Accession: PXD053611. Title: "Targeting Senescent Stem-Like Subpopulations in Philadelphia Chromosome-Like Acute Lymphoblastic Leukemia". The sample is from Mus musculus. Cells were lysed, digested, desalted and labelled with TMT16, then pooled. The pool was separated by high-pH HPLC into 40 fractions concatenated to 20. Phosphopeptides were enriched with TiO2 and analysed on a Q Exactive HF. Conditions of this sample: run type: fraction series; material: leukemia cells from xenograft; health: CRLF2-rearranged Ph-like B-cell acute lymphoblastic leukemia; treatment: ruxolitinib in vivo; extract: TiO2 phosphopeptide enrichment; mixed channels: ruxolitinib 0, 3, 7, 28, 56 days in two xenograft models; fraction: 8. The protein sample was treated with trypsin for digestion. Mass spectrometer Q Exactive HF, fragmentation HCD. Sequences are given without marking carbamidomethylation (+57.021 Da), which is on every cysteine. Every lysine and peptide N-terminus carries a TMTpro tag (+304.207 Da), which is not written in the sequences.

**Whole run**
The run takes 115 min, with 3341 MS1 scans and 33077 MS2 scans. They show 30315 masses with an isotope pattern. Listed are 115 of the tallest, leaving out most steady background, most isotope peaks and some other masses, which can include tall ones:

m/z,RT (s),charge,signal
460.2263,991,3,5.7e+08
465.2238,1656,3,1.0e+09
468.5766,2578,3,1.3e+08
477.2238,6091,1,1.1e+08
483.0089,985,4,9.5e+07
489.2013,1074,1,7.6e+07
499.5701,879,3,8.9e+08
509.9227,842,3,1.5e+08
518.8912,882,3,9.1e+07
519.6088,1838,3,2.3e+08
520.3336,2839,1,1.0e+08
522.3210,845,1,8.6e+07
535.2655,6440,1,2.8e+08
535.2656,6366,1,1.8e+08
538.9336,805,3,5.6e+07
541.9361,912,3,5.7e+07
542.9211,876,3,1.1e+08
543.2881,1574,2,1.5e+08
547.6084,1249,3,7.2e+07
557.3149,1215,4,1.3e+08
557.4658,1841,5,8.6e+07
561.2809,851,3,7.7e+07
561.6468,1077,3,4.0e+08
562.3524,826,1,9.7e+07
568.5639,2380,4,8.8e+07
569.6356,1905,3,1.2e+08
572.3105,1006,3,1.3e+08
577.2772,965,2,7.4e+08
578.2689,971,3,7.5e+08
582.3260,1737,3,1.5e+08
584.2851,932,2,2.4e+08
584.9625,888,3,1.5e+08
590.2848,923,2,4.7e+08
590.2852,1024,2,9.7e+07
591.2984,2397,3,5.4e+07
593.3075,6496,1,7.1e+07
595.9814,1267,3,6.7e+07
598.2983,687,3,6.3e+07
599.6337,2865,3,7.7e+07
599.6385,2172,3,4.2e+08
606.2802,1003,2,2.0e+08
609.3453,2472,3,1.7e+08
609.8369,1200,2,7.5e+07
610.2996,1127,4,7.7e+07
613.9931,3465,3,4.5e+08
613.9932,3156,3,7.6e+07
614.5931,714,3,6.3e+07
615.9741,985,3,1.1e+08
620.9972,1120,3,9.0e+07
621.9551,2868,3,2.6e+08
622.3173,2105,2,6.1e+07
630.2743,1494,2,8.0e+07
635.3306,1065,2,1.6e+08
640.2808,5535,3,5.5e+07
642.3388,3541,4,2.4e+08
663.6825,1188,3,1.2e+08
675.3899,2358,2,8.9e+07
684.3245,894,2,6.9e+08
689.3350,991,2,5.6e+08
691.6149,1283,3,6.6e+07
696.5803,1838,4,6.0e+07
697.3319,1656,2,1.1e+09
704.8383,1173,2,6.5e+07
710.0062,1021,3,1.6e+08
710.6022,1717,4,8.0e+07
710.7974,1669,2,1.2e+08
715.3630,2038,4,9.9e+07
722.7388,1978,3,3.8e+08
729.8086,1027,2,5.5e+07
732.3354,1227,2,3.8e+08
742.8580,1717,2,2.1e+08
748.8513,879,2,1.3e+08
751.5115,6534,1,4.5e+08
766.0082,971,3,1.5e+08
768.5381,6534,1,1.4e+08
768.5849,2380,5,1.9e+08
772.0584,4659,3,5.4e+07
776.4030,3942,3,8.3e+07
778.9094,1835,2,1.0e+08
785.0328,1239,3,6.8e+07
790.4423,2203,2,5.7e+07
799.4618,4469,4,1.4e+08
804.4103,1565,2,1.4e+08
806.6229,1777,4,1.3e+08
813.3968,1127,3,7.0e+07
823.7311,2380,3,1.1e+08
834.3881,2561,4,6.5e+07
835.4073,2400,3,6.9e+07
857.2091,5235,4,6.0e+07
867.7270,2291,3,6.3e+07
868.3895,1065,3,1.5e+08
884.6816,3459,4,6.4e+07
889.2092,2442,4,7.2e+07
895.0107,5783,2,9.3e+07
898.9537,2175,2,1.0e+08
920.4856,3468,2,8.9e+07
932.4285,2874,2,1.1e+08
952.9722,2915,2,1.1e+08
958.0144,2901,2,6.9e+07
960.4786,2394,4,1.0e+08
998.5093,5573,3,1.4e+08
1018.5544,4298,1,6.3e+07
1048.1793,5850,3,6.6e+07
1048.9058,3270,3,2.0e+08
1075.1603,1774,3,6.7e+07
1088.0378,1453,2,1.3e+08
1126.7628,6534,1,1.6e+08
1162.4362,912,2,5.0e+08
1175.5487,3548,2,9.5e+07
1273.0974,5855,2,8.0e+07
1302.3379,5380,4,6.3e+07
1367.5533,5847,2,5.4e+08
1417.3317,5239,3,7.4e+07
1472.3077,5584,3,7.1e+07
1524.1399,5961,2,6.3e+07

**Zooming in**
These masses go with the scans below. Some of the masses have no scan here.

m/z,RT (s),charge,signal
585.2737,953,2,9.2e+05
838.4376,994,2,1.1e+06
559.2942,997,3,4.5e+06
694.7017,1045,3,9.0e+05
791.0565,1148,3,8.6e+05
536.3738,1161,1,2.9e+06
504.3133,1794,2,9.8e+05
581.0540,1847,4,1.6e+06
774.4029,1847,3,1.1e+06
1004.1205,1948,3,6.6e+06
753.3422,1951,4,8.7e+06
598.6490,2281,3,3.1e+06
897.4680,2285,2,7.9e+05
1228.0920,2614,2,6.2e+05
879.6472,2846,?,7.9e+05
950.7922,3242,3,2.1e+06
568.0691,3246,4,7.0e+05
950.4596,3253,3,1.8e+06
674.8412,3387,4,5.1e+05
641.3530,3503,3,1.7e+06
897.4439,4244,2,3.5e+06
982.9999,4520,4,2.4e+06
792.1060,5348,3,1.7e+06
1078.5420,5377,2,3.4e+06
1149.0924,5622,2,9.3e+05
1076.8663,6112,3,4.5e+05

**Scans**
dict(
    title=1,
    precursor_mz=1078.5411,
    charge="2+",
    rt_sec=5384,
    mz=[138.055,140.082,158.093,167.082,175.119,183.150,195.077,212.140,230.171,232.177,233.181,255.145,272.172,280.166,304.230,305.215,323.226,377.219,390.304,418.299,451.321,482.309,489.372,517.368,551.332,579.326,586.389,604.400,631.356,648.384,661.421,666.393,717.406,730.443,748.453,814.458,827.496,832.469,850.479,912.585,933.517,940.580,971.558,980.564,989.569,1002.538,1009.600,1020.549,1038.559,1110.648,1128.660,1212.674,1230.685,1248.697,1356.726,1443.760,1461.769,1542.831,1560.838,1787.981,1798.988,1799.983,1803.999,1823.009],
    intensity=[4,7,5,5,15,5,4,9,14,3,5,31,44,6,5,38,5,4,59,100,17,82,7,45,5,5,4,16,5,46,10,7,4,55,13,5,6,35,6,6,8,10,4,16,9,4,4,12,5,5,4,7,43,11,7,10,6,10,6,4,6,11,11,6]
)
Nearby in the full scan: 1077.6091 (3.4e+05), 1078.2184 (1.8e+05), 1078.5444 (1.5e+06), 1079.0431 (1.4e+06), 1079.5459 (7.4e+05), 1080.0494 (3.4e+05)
Top candidate: IVSGS(+79.97)PISTPSPS(+79.97)PLPR
How sure: 90%
Next best: IVSGS(+79.97)PISTPS(+79.97)PSPLPR (10%)
The peaks do not settle the modification site.
Ions assigned, assuming the first: 158.093 [y1-17] | 175.119 [y1] | 255.145 [y2-17] | 272.172 [y2] | 305.215 [cleaved tag] | 390.304 [a1] | 418.299 [b1] | 482.309 [y4] | 489.372 [a2] | 517.368 [b2] | 551.332 [y5-98] | 586.389 [b3-18] | 604.400 [b3] | 648.384 [y6-98] | 661.421 [b4] | 730.443 [b5-98] | 827.496 [b6-98] | 832.469 [y8-98] | 933.517 [y9-98] | 940.580 [b7-98] | 1020.549 [b7-18] | 1038.559 [b7] | 1128.660 [b9-98] | 1230.685 [y12-98]

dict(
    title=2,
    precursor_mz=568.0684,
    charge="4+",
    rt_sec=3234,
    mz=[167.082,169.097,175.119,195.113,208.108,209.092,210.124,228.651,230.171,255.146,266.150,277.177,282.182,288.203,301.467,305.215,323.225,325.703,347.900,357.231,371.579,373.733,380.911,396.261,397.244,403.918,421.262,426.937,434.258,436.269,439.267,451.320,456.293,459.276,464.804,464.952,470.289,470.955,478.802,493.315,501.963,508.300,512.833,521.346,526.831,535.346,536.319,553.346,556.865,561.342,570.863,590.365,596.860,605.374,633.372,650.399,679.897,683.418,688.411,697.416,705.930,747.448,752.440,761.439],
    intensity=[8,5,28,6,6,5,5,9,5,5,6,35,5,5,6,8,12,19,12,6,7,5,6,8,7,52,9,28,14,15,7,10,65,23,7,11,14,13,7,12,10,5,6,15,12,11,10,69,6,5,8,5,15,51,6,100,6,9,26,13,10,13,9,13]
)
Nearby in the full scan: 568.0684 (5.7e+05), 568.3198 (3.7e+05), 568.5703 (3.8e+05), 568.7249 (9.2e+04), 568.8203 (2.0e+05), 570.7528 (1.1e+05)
Top candidate: ERRPLIAS(+79.97)PSQPPPALR
How sure: 95%
Next best: none found
Ions assigned: 169.097 [internal PA] | 175.119 [y1] | 195.113 [internal PP] | 228.651 [y4^2] | 266.150 [internal PPA] | 277.177 [y5^2] | 282.182 [internal PAL] | 288.203 [y2] | 305.215 [cleaved tag] | 325.703 [y6^2] | 357.231 [b6^3] | 373.733 [b3^2] | 380.911 [b7^3] | 434.258 [b1] | 439.267 [y4-17] | 456.293 [y4] | 470.289 [b5-17^2] | 478.802 [b5^2] | 526.831 [b6-17^2] | 535.346 [b6^2] | 536.319 [y5-17] | 553.346 [y5] | 570.863 [b7^2] | 590.365 [b2] | 605.374 [b8-98^2] | 633.372 [y6-17] | 650.399 [y6] | 697.416 [b10-98^2]

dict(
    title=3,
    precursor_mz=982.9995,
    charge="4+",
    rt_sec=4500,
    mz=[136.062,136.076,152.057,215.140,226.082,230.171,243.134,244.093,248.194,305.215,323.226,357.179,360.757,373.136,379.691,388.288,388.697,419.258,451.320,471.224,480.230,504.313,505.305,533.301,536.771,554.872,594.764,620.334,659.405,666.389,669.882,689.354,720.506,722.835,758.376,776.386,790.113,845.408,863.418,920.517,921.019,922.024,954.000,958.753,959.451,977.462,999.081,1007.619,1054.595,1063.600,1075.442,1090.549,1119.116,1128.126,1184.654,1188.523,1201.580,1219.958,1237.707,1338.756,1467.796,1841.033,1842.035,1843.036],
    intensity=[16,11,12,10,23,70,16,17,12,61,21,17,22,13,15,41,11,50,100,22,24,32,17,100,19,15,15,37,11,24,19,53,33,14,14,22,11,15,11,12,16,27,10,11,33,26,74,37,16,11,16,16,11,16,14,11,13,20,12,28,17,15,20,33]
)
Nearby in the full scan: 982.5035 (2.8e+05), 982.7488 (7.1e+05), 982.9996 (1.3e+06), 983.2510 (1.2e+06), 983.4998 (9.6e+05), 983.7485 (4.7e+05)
Top candidate: NNSS(+79.97)SSNIENELEEPKETTEGTELRK picked at isotope +1
How sure: 75%
Next best: NNSSS(+79.97)SNIENELEEPKETTEGTELRK picked at isotope +1 (20%)
The peaks do not settle the modification site.
Ions assigned, assuming the first: 215.140 [internal IE-28] | 226.082 [internal EN-18] | 243.134 [internal IE] | 244.093 [internal EN] | 305.215 [cleaved tag] | 357.179 [internal NIE] | 360.757 [y3^2] | 373.136 [internal ENE] | 419.258 [b1] | 451.320 [y1] | 471.224 [internal NIEN] | 504.313 [y6^2] | 505.305 [a2] | 533.301 [b2] | 620.334 [b3] | 659.405 [internal EPK] | 666.389 [y12^3] | 669.882 [y9^2] | 689.354 [b4-98] | 720.506 [y3] | 776.386 [b5-98] | 790.113 [y15^3] | 863.418 [b6-98] | 977.462 [b7-98] | 999.081 [y12^2] | 1007.619 [y6] | 1054.595 [y13-18^2] | 1063.600 [y13^2] | 1075.442 [b7] | 1090.549 [b8-98] | 1119.116 [y14-18^2] | 1128.126 [y14^2] | 1188.523 [b8] | 1237.707 [y8] | 1338.756 [y9] | 1467.796 [y10]

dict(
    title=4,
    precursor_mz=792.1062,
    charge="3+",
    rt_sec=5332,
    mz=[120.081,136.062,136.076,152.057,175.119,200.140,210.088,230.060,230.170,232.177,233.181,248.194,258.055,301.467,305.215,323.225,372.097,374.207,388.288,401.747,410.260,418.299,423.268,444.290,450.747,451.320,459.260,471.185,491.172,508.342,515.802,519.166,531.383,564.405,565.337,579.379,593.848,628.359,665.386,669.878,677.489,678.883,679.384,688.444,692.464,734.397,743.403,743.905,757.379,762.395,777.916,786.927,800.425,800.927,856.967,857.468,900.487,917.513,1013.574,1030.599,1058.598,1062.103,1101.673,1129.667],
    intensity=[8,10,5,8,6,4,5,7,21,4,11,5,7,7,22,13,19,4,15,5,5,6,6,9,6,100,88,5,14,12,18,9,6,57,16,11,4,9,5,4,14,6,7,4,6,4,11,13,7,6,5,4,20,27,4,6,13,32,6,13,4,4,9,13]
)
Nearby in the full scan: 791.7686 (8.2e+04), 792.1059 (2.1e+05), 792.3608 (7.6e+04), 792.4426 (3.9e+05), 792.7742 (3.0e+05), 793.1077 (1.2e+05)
Top candidate: RLNNDLVGS(+79.97)TENLLK
How sure: 85%
Next best: RLNNDLVGST(+79.97)ENLLK (10%)
The peaks do not settle the modification site.
Ions assigned, assuming the first: 305.215 [cleaved tag] | 401.747 [b4^2] | 450.747 [b5-17^2] | 451.320 [y1] | 459.260 [b5^2] | 515.802 [b6^2] | 564.405 [y2] | 565.337 [b7^2] | 593.848 [b8^2] | 628.359 [b9-98^2] | 677.489 [y3] | 678.883 [b10-98^2] | 679.384 [b10-98^2 isotope] | 688.444 [b3] | 743.403 [b11-98^2] | 743.905 [b11-98^2 isotope] | 777.916 [y11-18^2] | 800.425 [b12-98^2] | 800.927 [b12-98^2 isotope] | 856.967 [b13-98^2] | 857.468 [b13-98^2 isotope] | 900.487 [b5-17] | 917.513 [b5] | 1013.574 [b6-17] | 1030.599 [b6] | 1101.673 [a7] | 1129.667 [b7]

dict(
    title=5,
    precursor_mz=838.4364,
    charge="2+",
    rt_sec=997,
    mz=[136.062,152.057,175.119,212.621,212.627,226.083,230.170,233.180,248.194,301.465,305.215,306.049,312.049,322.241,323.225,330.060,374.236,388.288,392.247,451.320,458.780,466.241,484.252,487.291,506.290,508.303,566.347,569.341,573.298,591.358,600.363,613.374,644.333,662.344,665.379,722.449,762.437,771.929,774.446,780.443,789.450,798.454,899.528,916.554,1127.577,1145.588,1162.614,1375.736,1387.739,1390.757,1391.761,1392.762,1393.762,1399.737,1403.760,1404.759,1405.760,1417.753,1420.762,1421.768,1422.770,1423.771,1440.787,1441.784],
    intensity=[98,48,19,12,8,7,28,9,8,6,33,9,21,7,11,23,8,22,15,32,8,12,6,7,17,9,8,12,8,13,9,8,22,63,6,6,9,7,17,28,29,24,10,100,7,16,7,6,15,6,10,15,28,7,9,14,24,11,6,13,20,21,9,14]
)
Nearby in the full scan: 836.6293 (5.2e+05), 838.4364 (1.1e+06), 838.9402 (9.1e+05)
Top candidate: SNSS(+79.97)PPRDK
How sure: 95%
Next best: none found
Ions assigned: 305.215 [cleaved tag] | 392.247 [b1] | 451.320 [y1] | 458.780 [y5^2] | 466.241 [internal PPRD] | 506.290 [b2] | 566.347 [y2] | 662.344 [b4-98] | 722.449 [y3] | 789.450 [p-98^2] | 899.528 [y5-17] | 916.554 [y5] | 1127.577 [b8-98]

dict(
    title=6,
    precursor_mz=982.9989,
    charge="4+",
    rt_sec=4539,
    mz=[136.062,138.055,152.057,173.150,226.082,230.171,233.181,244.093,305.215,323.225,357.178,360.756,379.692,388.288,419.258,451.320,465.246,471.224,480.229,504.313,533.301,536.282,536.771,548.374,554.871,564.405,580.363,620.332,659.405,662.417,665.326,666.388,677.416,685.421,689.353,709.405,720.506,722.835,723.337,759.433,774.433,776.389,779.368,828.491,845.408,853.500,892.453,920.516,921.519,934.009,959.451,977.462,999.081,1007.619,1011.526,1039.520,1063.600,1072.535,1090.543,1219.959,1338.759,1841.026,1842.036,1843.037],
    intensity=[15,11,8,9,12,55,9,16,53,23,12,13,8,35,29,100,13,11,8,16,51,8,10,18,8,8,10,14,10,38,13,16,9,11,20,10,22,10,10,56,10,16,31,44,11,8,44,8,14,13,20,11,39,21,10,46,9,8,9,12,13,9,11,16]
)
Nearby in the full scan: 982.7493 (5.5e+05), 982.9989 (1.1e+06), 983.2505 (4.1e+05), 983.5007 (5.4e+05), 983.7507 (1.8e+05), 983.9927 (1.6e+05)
Top candidate: NNSS(+79.97)SSNIENELEEPKETTEGTELRK picked at isotope +1
How sure: 60%
Next best: NNSSS(+79.97)SNIENELEEPKETTEGTELRK picked at isotope +1 (20%); NNSSSS(+79.97)NIENELEEPKETTEGTELRK picked at isotope +1 (15%)
The peaks do not settle the modification site.
Ions assigned, assuming the first: 305.215 [cleaved tag] | 357.178 [internal NIE] | 360.756 [y3^2] | 419.258 [b1] | 451.320 [y1] | 504.313 [y6^2] | 533.301 [b2] | 620.332 [b3] | 659.405 [internal EPK] | 666.388 [y12^3] | 689.353 [b4-98] | 709.405 [y13^3] | 720.506 [y3] | 776.389 [b5-98] | 977.462 [b7-98] | 999.081 [y12^2] | 1007.619 [y6] | 1063.600 [y13^2] | 1090.543 [b8-98] | 1338.759 [y9]

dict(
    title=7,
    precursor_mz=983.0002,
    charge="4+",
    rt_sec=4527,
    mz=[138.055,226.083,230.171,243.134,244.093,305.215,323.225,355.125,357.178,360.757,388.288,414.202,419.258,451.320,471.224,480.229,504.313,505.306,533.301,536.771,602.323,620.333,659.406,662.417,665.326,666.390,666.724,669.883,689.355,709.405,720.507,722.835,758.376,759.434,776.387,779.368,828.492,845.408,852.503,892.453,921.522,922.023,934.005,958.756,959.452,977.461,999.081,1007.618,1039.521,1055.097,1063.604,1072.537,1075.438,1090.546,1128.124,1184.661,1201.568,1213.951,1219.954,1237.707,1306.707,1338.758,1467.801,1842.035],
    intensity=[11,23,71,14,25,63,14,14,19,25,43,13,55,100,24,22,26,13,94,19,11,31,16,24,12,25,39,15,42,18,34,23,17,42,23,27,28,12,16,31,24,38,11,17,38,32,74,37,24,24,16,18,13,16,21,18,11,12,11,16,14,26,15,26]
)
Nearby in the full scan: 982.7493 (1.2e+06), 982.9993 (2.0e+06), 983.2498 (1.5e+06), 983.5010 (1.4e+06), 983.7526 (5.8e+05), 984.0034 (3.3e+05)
Top candidate: NNSS(+79.97)SSNIENELEEPKETTEGTELRK picked at isotope +1
How sure: 60%
Next best: NNSSS(+79.97)SNIENELEEPKETTEGTELRK picked at isotope +1 (20%); NNSSSS(+79.97)NIENELEEPKETTEGTELRK picked at isotope +1 (10%)
The peaks do not settle the modification site.
Ions assigned, assuming the first: 226.083 [internal EN-18] | 243.134 [internal IE] | 244.093 [internal EN] | 305.215 [cleaved tag] | 357.178 [internal NIE] | 360.757 [y3^2] | 419.258 [b1] | 451.320 [y1] | 471.224 [internal NIEN] | 504.313 [y6^2] | 505.306 [a2] | 533.301 [b2] | 602.323 [b3-18] | 620.333 [b3] | 659.406 [internal EPK] | 666.390 [y12^3] | 666.724 [y12^3 isotope] | 669.883 [y9^2] | 689.355 [b4-98] | 709.405 [y13^3] | 720.507 [y3] | 776.387 [b5-98] | 977.461 [b7-98] | 999.081 [y12^2] | 1007.618 [y6] | 1055.097 [y13-17^2] | 1063.604 [y13^2] | 1075.438 [b7] | 1090.546 [b8-98] | 1128.124 [y14^2] | 1184.661 [y15^2] | 1237.707 [y8] | 1338.758 [y9] | 1467.801 [y10]

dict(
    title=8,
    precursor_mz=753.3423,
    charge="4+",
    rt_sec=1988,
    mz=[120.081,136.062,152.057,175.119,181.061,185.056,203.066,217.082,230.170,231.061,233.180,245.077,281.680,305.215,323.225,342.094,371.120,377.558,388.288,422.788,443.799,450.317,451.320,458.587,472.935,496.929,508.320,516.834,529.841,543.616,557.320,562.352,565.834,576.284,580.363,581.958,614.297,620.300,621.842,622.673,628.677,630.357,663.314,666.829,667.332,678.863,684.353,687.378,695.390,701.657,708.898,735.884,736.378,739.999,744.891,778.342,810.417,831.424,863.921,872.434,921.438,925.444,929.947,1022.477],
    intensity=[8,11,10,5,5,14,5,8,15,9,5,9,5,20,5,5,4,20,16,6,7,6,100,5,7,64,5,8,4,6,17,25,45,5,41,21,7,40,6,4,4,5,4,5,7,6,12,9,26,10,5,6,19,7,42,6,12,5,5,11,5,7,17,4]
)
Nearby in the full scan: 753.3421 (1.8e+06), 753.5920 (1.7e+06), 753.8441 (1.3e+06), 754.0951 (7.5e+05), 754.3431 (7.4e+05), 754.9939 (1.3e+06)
Top candidate: GRLVREDENDAS(+79.97)DDEDDDEK
How sure: 99%
Next best: none found
Ions assigned: 203.066 [internal DD-28] | 217.082 [internal ED-28] | 231.061 [internal DD] | 245.077 [internal ED] | 281.680 [y2-18^2] | 305.215 [cleaved tag] | 377.558 [b7^3] | 443.799 [b5^2] | 451.320 [y1] | 458.587 [b9^3] | 496.929 [b10^3] | 508.320 [b6^2] | 557.320 [b7-17^2] | 562.352 [y2-18] | 565.834 [b7^2] | 580.363 [y2] | 621.842 [b8-17^2] | 630.357 [b8^2] | 678.863 [b9-17^2] | 687.378 [b9^2] | 695.390 [y3] | 735.884 [b10-18^2] | 736.378 [b10-17^2] | 744.891 [b10^2] | 810.417 [y4] | 872.434 [b13-98^2] | 925.444 [y5] | 929.947 [b14-98^2]

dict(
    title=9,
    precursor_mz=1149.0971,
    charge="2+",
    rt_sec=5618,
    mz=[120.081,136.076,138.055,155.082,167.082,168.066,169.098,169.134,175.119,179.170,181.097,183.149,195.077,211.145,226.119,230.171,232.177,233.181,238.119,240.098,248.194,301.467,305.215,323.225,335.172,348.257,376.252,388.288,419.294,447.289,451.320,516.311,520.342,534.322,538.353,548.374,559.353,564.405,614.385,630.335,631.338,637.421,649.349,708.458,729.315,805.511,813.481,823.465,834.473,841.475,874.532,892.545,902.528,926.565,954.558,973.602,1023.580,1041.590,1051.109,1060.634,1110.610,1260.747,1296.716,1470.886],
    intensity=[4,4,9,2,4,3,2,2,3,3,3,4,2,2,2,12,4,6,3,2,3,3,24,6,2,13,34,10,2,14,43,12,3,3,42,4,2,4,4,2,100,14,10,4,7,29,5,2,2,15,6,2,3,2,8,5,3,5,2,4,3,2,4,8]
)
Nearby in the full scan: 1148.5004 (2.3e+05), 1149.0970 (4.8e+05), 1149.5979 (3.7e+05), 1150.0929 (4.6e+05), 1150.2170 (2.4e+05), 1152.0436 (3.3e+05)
Top candidate: AAS(+79.97)DPLLSSVS(+79.97)PAVSK
How sure: 80%
Next best: AAS(+79.97)DPLLSS(+79.97)VSPAVSK (10%)
The peaks do not settle the modification site.
Ions assigned, assuming the first: 169.098 [internal PA] | 183.149 [internal PL-28] | 211.145 [internal PL] | 305.215 [cleaved tag] | 348.257 [a1] | 376.252 [b1] | 419.294 [a2] | 447.289 [b2] | 451.320 [y1] | 516.311 [b3-98] | 520.342 [y2-18] | 538.353 [y2] | 631.338 [b4-98] | 637.421 [y3] | 708.458 [y4] | 729.315 [b4] | 805.511 [y5] | 841.475 [b6-98] | 874.532 [y6-98] | 954.558 [b7-98] | 973.602 [y7-98] | 1041.590 [b8-98] | 1060.634 [y8-98] | 1260.747 [y10-98] | 1470.886 [y12-98]

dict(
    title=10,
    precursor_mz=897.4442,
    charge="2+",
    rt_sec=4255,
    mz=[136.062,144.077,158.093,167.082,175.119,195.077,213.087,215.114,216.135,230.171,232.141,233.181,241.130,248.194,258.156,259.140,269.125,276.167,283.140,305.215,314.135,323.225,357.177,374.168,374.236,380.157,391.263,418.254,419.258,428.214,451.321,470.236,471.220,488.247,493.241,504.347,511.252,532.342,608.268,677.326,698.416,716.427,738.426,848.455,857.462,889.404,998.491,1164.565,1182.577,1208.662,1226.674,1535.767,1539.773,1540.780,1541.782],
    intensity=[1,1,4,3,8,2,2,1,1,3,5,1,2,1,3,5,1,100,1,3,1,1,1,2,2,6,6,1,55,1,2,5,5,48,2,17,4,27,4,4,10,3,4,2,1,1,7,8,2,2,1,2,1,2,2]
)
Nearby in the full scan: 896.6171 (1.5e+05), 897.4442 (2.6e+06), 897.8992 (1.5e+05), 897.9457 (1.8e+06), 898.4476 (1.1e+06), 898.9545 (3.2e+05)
Top candidate: NIPS(+79.97)PGQLDPDTR
How sure: 99%
Next best: none found
Ions assigned: 158.093 [y1-17] | 175.119 [y1] | 213.087 [internal DP] | 258.156 [y2-18] | 259.140 [y2-17] | 276.167 [y2] | 283.140 [internal PGQ] | 305.215 [cleaved tag] | 314.135 [internal PDT] | 357.177 [internal QLD] | 374.168 [y3-17] | 391.263 [a1] | 419.258 [b1] | 470.236 [y4-18] | 471.220 [y4-17] | 488.247 [y4] | 504.347 [a2] | 511.252 [internal PGQLD] | 532.342 [b2] | 698.416 [b4-98] | 848.455 [p-98^2] | 998.491 [y9] | 1164.565 [y11-98] | 1208.662 [b9-98]

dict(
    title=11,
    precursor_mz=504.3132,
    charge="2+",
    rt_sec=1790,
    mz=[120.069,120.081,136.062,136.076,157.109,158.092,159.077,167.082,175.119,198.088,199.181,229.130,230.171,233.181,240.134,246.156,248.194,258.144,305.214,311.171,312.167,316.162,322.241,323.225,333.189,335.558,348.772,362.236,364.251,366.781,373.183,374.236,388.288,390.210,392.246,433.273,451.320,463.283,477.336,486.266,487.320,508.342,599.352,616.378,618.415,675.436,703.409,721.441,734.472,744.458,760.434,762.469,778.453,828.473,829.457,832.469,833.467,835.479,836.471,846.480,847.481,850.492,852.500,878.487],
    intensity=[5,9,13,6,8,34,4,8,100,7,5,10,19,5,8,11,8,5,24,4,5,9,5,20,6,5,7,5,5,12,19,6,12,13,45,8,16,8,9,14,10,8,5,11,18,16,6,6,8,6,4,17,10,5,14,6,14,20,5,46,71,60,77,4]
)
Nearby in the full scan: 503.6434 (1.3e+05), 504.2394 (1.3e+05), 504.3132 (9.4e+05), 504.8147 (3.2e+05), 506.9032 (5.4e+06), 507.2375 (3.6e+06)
Top candidate: SIIGSAR
How sure: 70%
Next best: something unlisted (30%)
Ions assigned: 157.109 [y1-18] | 158.092 [y1-17] | 175.119 [y1] | 229.130 [y2-17] | 240.134 [internal IGS-18] | 246.156 [y2] | 258.144 [internal IGS] | 305.214 [cleaved tag] | 316.162 [y3-17] | 333.189 [y3] | 364.251 [a1] | 373.183 [y4-17] | 390.210 [y4] | 392.246 [b1] | 477.336 [a2] | 486.266 [y5-17] | 487.320 [b2-18] | 599.352 [y6-17] | 616.378 [y6] | 618.415 [b3] | 675.436 [b4] | 734.472 [a5] | 744.458 [b5-18] | 762.469 [b5]

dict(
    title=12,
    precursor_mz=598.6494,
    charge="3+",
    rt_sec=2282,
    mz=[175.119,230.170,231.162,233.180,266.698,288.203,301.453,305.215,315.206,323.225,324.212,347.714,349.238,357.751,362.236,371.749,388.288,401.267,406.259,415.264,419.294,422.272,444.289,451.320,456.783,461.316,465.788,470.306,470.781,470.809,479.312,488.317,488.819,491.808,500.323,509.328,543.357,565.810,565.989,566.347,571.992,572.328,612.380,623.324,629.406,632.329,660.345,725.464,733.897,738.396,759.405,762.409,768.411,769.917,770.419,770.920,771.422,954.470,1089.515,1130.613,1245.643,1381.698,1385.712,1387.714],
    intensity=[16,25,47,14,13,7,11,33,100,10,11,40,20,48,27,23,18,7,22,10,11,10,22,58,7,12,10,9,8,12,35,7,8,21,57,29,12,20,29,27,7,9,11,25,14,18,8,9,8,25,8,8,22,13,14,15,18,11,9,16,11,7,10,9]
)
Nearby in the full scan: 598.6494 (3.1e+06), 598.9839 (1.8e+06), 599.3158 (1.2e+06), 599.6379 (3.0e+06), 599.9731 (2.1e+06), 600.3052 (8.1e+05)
Top candidate: RVS(+79.97)ISEGDDK
How sure: 99%
Next best: none found
Ions assigned: 231.162 [b1^2] | 305.215 [cleaved tag] | 315.206 [b3-98^2] | 371.749 [b4-98^2] | 415.264 [b5-98^2] | 451.320 [y1] | 461.316 [b1] | 543.357 [b2-17] | 565.810 [b8-98^2] | 565.989 [p-98^3] | 566.347 [y2] | 623.324 [b9-98^2] | 629.406 [b3-98] | 738.396 [y4] | 954.470 [y6] | 1130.613 [b8-98] | 1245.643 [b9-98]

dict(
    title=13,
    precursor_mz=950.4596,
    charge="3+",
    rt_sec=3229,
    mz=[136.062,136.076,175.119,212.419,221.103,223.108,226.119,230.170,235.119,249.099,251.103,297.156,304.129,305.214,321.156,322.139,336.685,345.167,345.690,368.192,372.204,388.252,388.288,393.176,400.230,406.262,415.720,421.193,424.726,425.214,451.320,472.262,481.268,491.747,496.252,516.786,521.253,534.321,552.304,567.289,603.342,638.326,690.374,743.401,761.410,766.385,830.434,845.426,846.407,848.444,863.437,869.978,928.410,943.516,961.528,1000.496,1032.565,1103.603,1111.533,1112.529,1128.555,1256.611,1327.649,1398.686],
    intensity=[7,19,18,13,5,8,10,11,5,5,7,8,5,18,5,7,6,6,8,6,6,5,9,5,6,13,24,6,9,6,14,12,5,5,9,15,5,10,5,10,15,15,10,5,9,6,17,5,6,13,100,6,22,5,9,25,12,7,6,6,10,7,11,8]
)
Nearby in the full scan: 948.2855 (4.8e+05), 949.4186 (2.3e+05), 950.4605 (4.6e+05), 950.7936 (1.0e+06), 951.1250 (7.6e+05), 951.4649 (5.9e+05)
Top candidate: TQS(+79.97)SASLAASYAAQQHPQAAASYR
How sure: 75%
Next best: TQSS(+79.97)ASLAASYAAQQHPQAAASYR (25%)
The peaks do not settle the modification site.
Ions assigned, assuming the first: 136.076 [imm(Y)] | 175.119 [y1] | 223.108 [internal SY-28] | 226.119 [internal PQ] | 235.119 [internal HP] | 251.103 [internal SY] | 297.156 [internal PQA] | 304.129 [internal ASY-18] | 305.214 [cleaved tag] | 321.156 [y2-17] | 322.139 [internal ASY] | 368.192 [internal PQAA] | 393.176 [internal AASY] | 406.262 [b1] | 425.214 [y3] | 491.747 [y9-18^2] | 496.252 [y4] | 534.321 [b2] | 567.289 [y5] | 603.342 [b3-98] | 638.326 [y6] | 690.374 [b4-98] | 761.410 [b5-98] | 766.385 [y7] | 845.426 [y8-18] | 846.407 [y8-17] | 848.444 [b6-98] | 863.437 [y8] | 928.410 [b6-18] | 961.528 [b7-98] | 1000.496 [y9] | 1032.565 [b8-98] | 1103.603 [b9-98] | 1111.533 [y10-17] | 1112.529 [b8-18] | 1128.555 [y10] | 1256.611 [y11] | 1327.649 [y12] | 1398.686 [y13]

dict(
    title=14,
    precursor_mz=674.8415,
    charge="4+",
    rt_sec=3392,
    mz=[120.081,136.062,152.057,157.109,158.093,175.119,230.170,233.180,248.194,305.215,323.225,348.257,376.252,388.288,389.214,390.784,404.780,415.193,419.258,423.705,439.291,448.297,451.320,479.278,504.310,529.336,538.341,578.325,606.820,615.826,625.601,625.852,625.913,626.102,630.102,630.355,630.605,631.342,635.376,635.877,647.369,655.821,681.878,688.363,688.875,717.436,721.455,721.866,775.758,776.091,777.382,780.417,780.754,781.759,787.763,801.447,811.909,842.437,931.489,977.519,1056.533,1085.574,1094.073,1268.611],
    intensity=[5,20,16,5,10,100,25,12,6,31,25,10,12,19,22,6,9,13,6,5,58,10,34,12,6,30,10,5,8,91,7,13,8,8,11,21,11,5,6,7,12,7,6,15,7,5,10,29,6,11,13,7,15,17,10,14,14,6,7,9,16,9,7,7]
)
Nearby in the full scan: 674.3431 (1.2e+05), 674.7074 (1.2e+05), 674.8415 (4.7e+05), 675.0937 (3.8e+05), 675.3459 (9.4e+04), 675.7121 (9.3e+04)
Top candidate: AKS(+79.97)PT(+79.97)PDGSERIGLEVDR picked at isotope +1
How sure: 98%
Next best: none found
Ions assigned: 157.109 [y1-18] | 158.093 [y1-17] | 175.119 [y1] | 305.215 [cleaved tag] | 348.257 [a1] | 376.252 [b1] | 389.214 [y3] | 404.780 [b2^2] | 439.291 [b3-98^2] | 479.278 [y8^2] | 578.325 [b5-98^2] | 606.820 [y11-18^2] | 615.826 [y11^2] | 631.342 [y5] | 688.363 [y6] | 721.866 [y13^2] | 801.447 [y7] | 811.909 [y15-98^2]

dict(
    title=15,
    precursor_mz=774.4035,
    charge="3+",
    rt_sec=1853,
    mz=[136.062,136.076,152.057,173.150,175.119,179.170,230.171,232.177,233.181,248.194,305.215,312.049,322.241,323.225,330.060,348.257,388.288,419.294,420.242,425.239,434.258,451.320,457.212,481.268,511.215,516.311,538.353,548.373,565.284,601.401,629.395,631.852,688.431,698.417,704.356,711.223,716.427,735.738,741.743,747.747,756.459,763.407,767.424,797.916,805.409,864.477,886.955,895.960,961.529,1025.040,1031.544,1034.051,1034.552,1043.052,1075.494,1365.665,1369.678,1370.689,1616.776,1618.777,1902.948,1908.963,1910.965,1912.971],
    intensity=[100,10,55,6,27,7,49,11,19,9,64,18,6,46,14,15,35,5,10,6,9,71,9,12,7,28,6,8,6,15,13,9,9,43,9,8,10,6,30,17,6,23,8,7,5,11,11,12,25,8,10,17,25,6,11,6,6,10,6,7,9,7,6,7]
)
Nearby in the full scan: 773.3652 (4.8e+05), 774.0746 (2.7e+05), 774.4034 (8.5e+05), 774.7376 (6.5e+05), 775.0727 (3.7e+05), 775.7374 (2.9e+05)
Top candidate: PNIS(+79.97)PSHSRPPGGSDK
How sure: 85%
Next best: something unlisted (15%)
Ions assigned: 305.215 [cleaved tag] | 451.320 [y1] | 481.268 [y7^2] | 511.215 [internal PPGGSD] | 516.311 [b2] | 565.284 [internal PSHSR] | 601.401 [a3] | 629.395 [b3] | 631.852 [b9-98^2] | 698.417 [b4-98] | 741.743 [p-98^3] | 763.407 [y12^2] | 767.424 [y5] | 797.916 [y13-98^2] | 864.477 [y6] | 886.955 [b15-98^2] | 961.529 [y7]

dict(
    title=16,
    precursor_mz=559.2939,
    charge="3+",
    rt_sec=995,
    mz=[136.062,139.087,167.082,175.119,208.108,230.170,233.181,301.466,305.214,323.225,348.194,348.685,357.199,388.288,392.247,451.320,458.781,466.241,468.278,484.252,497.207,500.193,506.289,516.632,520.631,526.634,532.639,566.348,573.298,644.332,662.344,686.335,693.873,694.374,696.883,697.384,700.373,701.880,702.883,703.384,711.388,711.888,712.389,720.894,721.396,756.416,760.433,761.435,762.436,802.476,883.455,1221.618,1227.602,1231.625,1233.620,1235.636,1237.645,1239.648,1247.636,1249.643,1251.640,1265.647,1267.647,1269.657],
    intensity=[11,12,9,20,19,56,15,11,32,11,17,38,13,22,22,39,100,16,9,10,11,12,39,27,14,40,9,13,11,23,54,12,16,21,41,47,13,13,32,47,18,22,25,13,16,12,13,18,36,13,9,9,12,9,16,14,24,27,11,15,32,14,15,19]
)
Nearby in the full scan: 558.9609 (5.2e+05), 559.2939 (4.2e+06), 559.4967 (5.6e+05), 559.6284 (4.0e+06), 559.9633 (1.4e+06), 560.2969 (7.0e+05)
The same neutral mass as scan 5, at another charge and at about the same time. Shared peaks include scan 5's b1, b2, y1, y2 and y5^2.
Top candidate: SNSS(+79.97)PPRDK
How sure: 80%
Next best: SNS(+79.97)SPPRDK (15%)
The peaks do not settle the modification site.
Ions assigned, assuming the first: 305.214 [cleaved tag] | 392.247 [b1] | 451.320 [y1] | 458.781 [y5^2] | 466.241 [internal PPRD] | 506.289 [b2] | 526.634 [p-98^3] | 566.348 [y2] | 662.344 [b4-98] | 802.476 [y4-17]

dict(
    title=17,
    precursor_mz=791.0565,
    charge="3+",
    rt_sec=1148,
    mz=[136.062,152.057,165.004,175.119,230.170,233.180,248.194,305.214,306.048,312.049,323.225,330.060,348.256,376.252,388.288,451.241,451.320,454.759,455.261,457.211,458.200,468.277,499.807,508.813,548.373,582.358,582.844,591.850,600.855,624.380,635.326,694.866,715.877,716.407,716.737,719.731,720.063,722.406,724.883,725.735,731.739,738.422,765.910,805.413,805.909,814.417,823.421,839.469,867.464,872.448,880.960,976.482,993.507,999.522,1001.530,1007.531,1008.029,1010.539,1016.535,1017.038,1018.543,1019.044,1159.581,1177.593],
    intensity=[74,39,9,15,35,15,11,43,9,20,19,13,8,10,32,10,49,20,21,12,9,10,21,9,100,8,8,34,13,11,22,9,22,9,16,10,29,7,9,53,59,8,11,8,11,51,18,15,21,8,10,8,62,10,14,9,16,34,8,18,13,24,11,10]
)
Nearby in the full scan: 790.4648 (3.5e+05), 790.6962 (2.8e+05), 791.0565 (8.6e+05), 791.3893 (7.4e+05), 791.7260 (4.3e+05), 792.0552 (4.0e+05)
Top candidate: YRNEGS(+79.97)PSPRQS(+79.97)PK
How sure: 90%
Next best: none found
Ions assigned: 305.214 [cleaved tag] | 451.320 [y1] | 468.277 [b1] | 499.807 [y6-98^2] | 548.373 [y2] | 591.850 [y8-98^2] | 624.380 [b2] | 715.877 [b10-98^2] | 738.422 [b3] | 839.469 [a4] | 867.464 [b4] | 993.507 [b6-98] | 999.522 [y5] | 1177.593 [b8-98]

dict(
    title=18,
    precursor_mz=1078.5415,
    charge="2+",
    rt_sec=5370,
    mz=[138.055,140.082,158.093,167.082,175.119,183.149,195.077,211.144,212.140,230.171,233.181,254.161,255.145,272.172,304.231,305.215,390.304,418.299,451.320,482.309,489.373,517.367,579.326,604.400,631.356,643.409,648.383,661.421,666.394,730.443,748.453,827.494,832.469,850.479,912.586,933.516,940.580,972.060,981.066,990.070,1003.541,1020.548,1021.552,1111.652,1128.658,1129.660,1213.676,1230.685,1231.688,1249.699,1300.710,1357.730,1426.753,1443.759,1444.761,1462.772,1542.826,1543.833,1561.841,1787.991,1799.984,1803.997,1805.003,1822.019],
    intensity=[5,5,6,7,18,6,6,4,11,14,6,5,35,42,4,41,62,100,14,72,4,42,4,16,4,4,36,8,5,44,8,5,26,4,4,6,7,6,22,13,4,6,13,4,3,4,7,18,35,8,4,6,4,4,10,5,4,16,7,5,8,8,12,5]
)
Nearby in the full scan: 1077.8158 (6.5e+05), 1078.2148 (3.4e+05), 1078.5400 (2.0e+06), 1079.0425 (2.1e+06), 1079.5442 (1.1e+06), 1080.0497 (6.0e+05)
The same precursor as scan 1 and at about the same time. Shared peaks include scan 1's b1, b2, b3, b4, y1, y2 and y4.
Top candidate: IVSGS(+79.97)PISTPSPS(+79.97)PLPR
How sure: 50%
Next best: IVSGS(+79.97)PISTPS(+79.97)PSPLPR (40%); IVSGS(+79.97)PIST(+79.97)PSPSPLPR (5%)
The peaks do not settle the modification site.
Ions assigned, assuming the first: 158.093 [y1-17] | 175.119 [y1] | 183.149 [internal PI-28] | 211.144 [internal PI] | 254.161 [y2-18] | 255.145 [y2-17] | 272.172 [y2] | 305.215 [cleaved tag] | 390.304 [a1] | 418.299 [b1] | 482.309 [y4] | 489.373 [a2] | 517.367 [b2] | 604.400 [b3] | 643.409 [b4-18] | 648.383 [y6-98] | 661.421 [b4] | 730.443 [b5-98] | 827.494 [b6-98] | 832.469 [y8-98] | 933.516 [y9-98] | 940.580 [b7-98] | 1020.548 [b7-18] | 1128.658 [b9-98] | 1129.660 [b9-98 isotope] | 1230.685 [y12-98]

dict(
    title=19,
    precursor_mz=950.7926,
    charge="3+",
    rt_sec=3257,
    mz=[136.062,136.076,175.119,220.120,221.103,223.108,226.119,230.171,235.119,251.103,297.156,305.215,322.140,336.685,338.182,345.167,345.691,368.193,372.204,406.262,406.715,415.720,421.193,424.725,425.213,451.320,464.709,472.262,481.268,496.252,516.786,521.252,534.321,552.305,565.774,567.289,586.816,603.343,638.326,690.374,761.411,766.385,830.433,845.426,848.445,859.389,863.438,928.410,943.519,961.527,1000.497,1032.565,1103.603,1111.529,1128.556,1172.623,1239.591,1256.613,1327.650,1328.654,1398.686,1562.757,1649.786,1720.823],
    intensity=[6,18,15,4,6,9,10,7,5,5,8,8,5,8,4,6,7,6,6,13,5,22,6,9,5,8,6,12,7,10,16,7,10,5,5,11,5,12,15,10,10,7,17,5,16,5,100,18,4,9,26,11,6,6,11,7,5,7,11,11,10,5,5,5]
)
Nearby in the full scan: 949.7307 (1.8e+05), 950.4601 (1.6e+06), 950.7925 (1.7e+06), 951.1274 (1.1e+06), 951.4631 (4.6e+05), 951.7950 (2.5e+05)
Top candidate: TQS(+79.97)SASLAASYAAQQHPQAAASYR picked at isotope +1
How sure: 75%
Next best: TQSS(+79.97)ASLAASYAAQQHPQAAASYR picked at isotope +1 (25%)
The peaks do not settle the modification site.
Ions assigned, assuming the first: 136.076 [imm(Y)] | 175.119 [y1] | 223.108 [internal SY-28] | 226.119 [internal PQ] | 235.119 [internal HP] | 251.103 [internal SY] | 297.156 [internal PQA] | 305.215 [cleaved tag] | 322.140 [internal ASY] | 338.182 [y2] | 368.193 [internal PQAA] | 406.262 [b1] | 425.213 [y3] | 496.252 [y4] | 534.321 [b2] | 567.289 [y5] | 603.343 [b3-98] | 638.326 [y6] | 690.374 [b4-98] | 761.411 [b5-98] | 766.385 [y7] | 845.426 [y8-18] | 848.445 [b6-98] | 859.389 [b5] | 863.438 [y8] | 928.410 [b6-18] | 961.527 [b7-98] | 1000.497 [y9] | 1032.565 [b8-98] | 1103.603 [b9-98] | 1111.529 [y10-17] | 1128.556 [y10] | 1239.591 [y11-17] | 1256.613 [y11] | 1327.650 [y12] | 1328.654 [y12 isotope] | 1398.686 [y13]

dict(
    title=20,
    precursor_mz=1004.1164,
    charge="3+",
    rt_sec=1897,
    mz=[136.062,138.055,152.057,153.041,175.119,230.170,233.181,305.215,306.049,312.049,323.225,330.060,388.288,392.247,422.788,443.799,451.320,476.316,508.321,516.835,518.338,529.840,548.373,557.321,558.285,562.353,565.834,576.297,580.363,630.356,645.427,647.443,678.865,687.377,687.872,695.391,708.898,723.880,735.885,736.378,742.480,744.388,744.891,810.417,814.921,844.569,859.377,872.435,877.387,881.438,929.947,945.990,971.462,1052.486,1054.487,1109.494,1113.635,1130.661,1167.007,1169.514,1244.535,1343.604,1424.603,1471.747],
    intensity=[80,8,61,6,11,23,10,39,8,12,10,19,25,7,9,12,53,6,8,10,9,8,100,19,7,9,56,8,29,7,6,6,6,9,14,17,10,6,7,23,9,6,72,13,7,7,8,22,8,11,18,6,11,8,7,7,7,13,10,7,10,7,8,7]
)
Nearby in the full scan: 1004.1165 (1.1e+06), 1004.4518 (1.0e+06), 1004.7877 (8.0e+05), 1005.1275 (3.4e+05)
The same neutral mass as scan 8, in a different charge state, but 2 min earlier. The peaks in common include that scan's b7^2, b8^2, b9^2, b10^2, y1, y2, y3 and y4.
Top candidate: GRLVREDENDAS(+79.97)DDEDDDEK
How sure: 99%
Next best: none found
Ions assigned: 305.215 [cleaved tag] | 443.799 [b5^2] | 451.320 [y1] | 508.321 [b6^2] | 518.338 [b2] | 557.321 [b7-17^2] | 562.353 [y2-18] | 565.834 [b7^2] | 580.363 [y2] | 630.356 [b8^2] | 678.865 [b9-17^2] | 687.377 [b9^2] | 695.391 [y3] | 735.885 [b10-18^2] | 736.378 [b10-17^2] | 744.891 [b10^2] | 810.417 [y4] | 814.921 [b12-98^2] | 872.435 [b13-98^2] | 929.947 [b14-98^2] | 971.462 [p-98^3] | 1054.487 [y6] | 1109.494 [b17-98^2] | 1113.635 [b7-17] | 1130.661 [b7] | 1167.007 [b18-98^2] | 1169.514 [y7] | 1424.603 [y10-98] | 1471.747 [b10-17]

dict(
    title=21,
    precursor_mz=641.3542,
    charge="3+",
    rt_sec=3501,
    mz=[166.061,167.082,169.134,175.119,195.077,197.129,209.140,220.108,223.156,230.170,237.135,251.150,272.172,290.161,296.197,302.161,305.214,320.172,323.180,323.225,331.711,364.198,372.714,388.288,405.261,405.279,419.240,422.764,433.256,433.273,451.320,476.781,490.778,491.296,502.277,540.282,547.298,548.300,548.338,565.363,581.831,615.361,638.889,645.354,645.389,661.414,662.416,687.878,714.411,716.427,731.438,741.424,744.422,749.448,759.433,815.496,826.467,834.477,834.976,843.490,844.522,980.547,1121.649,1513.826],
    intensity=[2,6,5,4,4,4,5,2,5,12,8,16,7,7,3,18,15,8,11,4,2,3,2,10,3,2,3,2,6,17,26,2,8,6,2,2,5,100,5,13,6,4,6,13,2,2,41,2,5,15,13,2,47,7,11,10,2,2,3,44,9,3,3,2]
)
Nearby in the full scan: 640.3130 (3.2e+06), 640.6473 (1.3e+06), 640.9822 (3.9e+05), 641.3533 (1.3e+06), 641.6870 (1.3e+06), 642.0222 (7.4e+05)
Top candidate: QDPVVHLS(+79.97)PNK
How sure: 99%
Next best: none found
Ions assigned: 169.134 [internal PV-28] | 197.129 [internal PV] | 209.140 [internal VH-28] | 223.156 [internal HL-28] | 237.135 [internal VH] | 251.150 [internal HL] | 296.197 [internal PVV] | 305.214 [cleaved tag] | 331.711 [y3^2] | 405.279 [a1] | 422.764 [y5-98^2] | 433.256 [internal PVVH] | 433.273 [b1] | 451.320 [y1] | 490.778 [b6^2] | 491.296 [y6-98^2] | 540.282 [y6^2] | 548.300 [b2] | 548.338 [y2-17] | 565.363 [y2] | 581.831 [b8-98^2] | 638.889 [y9-98^2] | 645.354 [b3] | 645.389 [y3-17] | 662.416 [y3] | 687.878 [y9^2] | 716.427 [a4] | 731.438 [y4-98] | 744.422 [b4] | 815.496 [a5] | 826.467 [b5-17] | 843.490 [b5] | 844.522 [y5-98] | 980.547 [b6]

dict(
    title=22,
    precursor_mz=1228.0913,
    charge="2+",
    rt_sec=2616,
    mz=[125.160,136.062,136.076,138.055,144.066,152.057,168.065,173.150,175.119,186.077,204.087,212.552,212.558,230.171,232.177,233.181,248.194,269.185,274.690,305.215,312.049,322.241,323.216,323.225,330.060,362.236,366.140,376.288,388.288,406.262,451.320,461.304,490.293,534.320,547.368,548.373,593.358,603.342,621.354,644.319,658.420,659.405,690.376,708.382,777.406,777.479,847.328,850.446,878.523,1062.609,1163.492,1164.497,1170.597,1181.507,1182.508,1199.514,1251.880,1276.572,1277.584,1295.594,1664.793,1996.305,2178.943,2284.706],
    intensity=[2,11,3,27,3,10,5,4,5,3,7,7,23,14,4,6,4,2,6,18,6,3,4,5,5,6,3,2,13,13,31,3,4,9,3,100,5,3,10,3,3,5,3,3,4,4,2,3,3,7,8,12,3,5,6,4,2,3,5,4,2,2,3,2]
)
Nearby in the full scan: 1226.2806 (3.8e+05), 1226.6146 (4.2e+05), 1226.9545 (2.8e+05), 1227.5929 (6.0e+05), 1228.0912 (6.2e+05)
Top candidate: TQSSS(+79.97)CEDLPSTTQPK picked at isotope +1
How sure: 90%
Next best: none found
Ions assigned: 305.215 [cleaved tag] | 406.262 [b1] | 451.320 [y1] | 534.320 [b2] | 548.373 [y2] | 593.358 [a3] | 603.342 [b3-18] | 621.354 [b3] | 658.420 [y3-18] | 659.405 [y3-17] | 690.376 [b4-18] | 708.382 [b4] | 777.406 [b5-98] | 777.479 [y4] | 878.523 [y5] | 1062.609 [y7] | 1181.507 [b8-98] | 1182.508 [b8-98 isotope]

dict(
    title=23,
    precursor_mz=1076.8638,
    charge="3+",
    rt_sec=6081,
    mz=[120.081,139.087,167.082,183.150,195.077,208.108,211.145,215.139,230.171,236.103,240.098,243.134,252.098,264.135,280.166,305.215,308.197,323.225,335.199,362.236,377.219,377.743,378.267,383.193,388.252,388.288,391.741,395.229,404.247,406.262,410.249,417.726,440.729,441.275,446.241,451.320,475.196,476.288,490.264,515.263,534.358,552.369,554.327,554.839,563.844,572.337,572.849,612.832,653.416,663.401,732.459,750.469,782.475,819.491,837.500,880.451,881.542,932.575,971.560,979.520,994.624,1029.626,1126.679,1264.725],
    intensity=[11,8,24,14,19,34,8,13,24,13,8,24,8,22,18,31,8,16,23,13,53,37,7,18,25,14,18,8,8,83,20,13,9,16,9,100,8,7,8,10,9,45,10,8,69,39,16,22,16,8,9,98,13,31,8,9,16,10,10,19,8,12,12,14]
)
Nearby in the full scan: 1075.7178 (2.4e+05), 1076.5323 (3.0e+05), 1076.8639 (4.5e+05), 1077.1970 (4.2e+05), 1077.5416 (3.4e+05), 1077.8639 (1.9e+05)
Top candidate: TPS(+79.97)PLALEDTVELSS(+79.97)PPLS(+79.97)PTTK
How sure: 60%
Next best: TPS(+79.97)PLALEDTVELS(+79.97)SPPLS(+79.97)PTTK (20%); TPS(+79.97)PLALEDT(+79.97)VELSSPPLS(+79.97)PTTK (20%)
The peaks do not settle the modification site.
Ions assigned, assuming the first: 183.150 [internal PL-28] | 211.145 [internal PL] | 215.139 [internal LE-28] | 243.134 [internal LE] | 305.215 [cleaved tag] | 308.197 [internal PPL] | 378.267 [a1] | 406.262 [b1] | 410.249 [y5-98^2] | 451.320 [y1] | 475.196 [internal PS(+79.97)PL] | 534.358 [y2-18] | 552.369 [y2] | 563.844 [y8-98^2] | 572.337 [b3-98] | 612.832 [y8^2] | 653.416 [y3] | 732.459 [y4-18] | 750.469 [y4] | 782.475 [b5-98] | 819.491 [y5-98] | 880.451 [b5] | 932.575 [y6-98] | 1029.626 [y7-98] | 1126.679 [y8-98]

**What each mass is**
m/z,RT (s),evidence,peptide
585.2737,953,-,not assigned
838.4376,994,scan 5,SNSS(+79.97)PPRDK
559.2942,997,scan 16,SNSS(+79.97)PPRDK (site uncertain)
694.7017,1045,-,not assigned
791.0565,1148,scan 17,YRNEGS(+79.97)PSPRQS(+79.97)PK
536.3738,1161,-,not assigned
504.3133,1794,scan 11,SIIGSAR (uncertain)
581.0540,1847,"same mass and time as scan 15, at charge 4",PNIS(+79.97)PSHSRPPGGSDK
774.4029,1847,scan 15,PNIS(+79.97)PSHSRPPGGSDK
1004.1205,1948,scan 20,GRLVREDENDAS(+79.97)DDEDDDEK
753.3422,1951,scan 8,GRLVREDENDAS(+79.97)DDEDDDEK
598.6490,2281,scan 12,RVS(+79.97)ISEGDDK
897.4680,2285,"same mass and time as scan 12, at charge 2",RVS(+79.97)ISEGDDK
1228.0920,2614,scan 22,TQSSS(+79.97)CEDLPSTTQPK picked at isotope +1
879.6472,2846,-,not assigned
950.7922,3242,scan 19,TQS(+79.97)SASLAASYAAQQHPQAAASYR picked at isotope +1 (site uncertain)
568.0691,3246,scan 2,ERRPLIAS(+79.97)PSQPPPALR
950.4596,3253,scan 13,TQS(+79.97)SASLAASYAAQQHPQAAASYR (site uncertain)
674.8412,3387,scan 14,AKS(+79.97)PT(+79.97)PDGSERIGLEVDR picked at isotope +1
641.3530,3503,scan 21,QDPVVHLS(+79.97)PNK
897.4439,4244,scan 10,NIPS(+79.97)PGQLDPDTR
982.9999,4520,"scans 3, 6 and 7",NNSS(+79.97)SSNIENELEEPKETTEGTELRK picked at isotope +1 (site uncertain)
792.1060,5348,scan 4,RLNNDLVGS(+79.97)TENLLK (site uncertain)
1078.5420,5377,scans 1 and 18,IVSGS(+79.97)PISTPSPS(+79.97)PLPR (site uncertain)
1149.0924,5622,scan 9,AAS(+79.97)DPLLSSVS(+79.97)PAVSK (site uncertain)
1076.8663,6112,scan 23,TPS(+79.97)PLALEDTVELSS(+79.97)PPLS(+79.97)PTTK (site uncertain)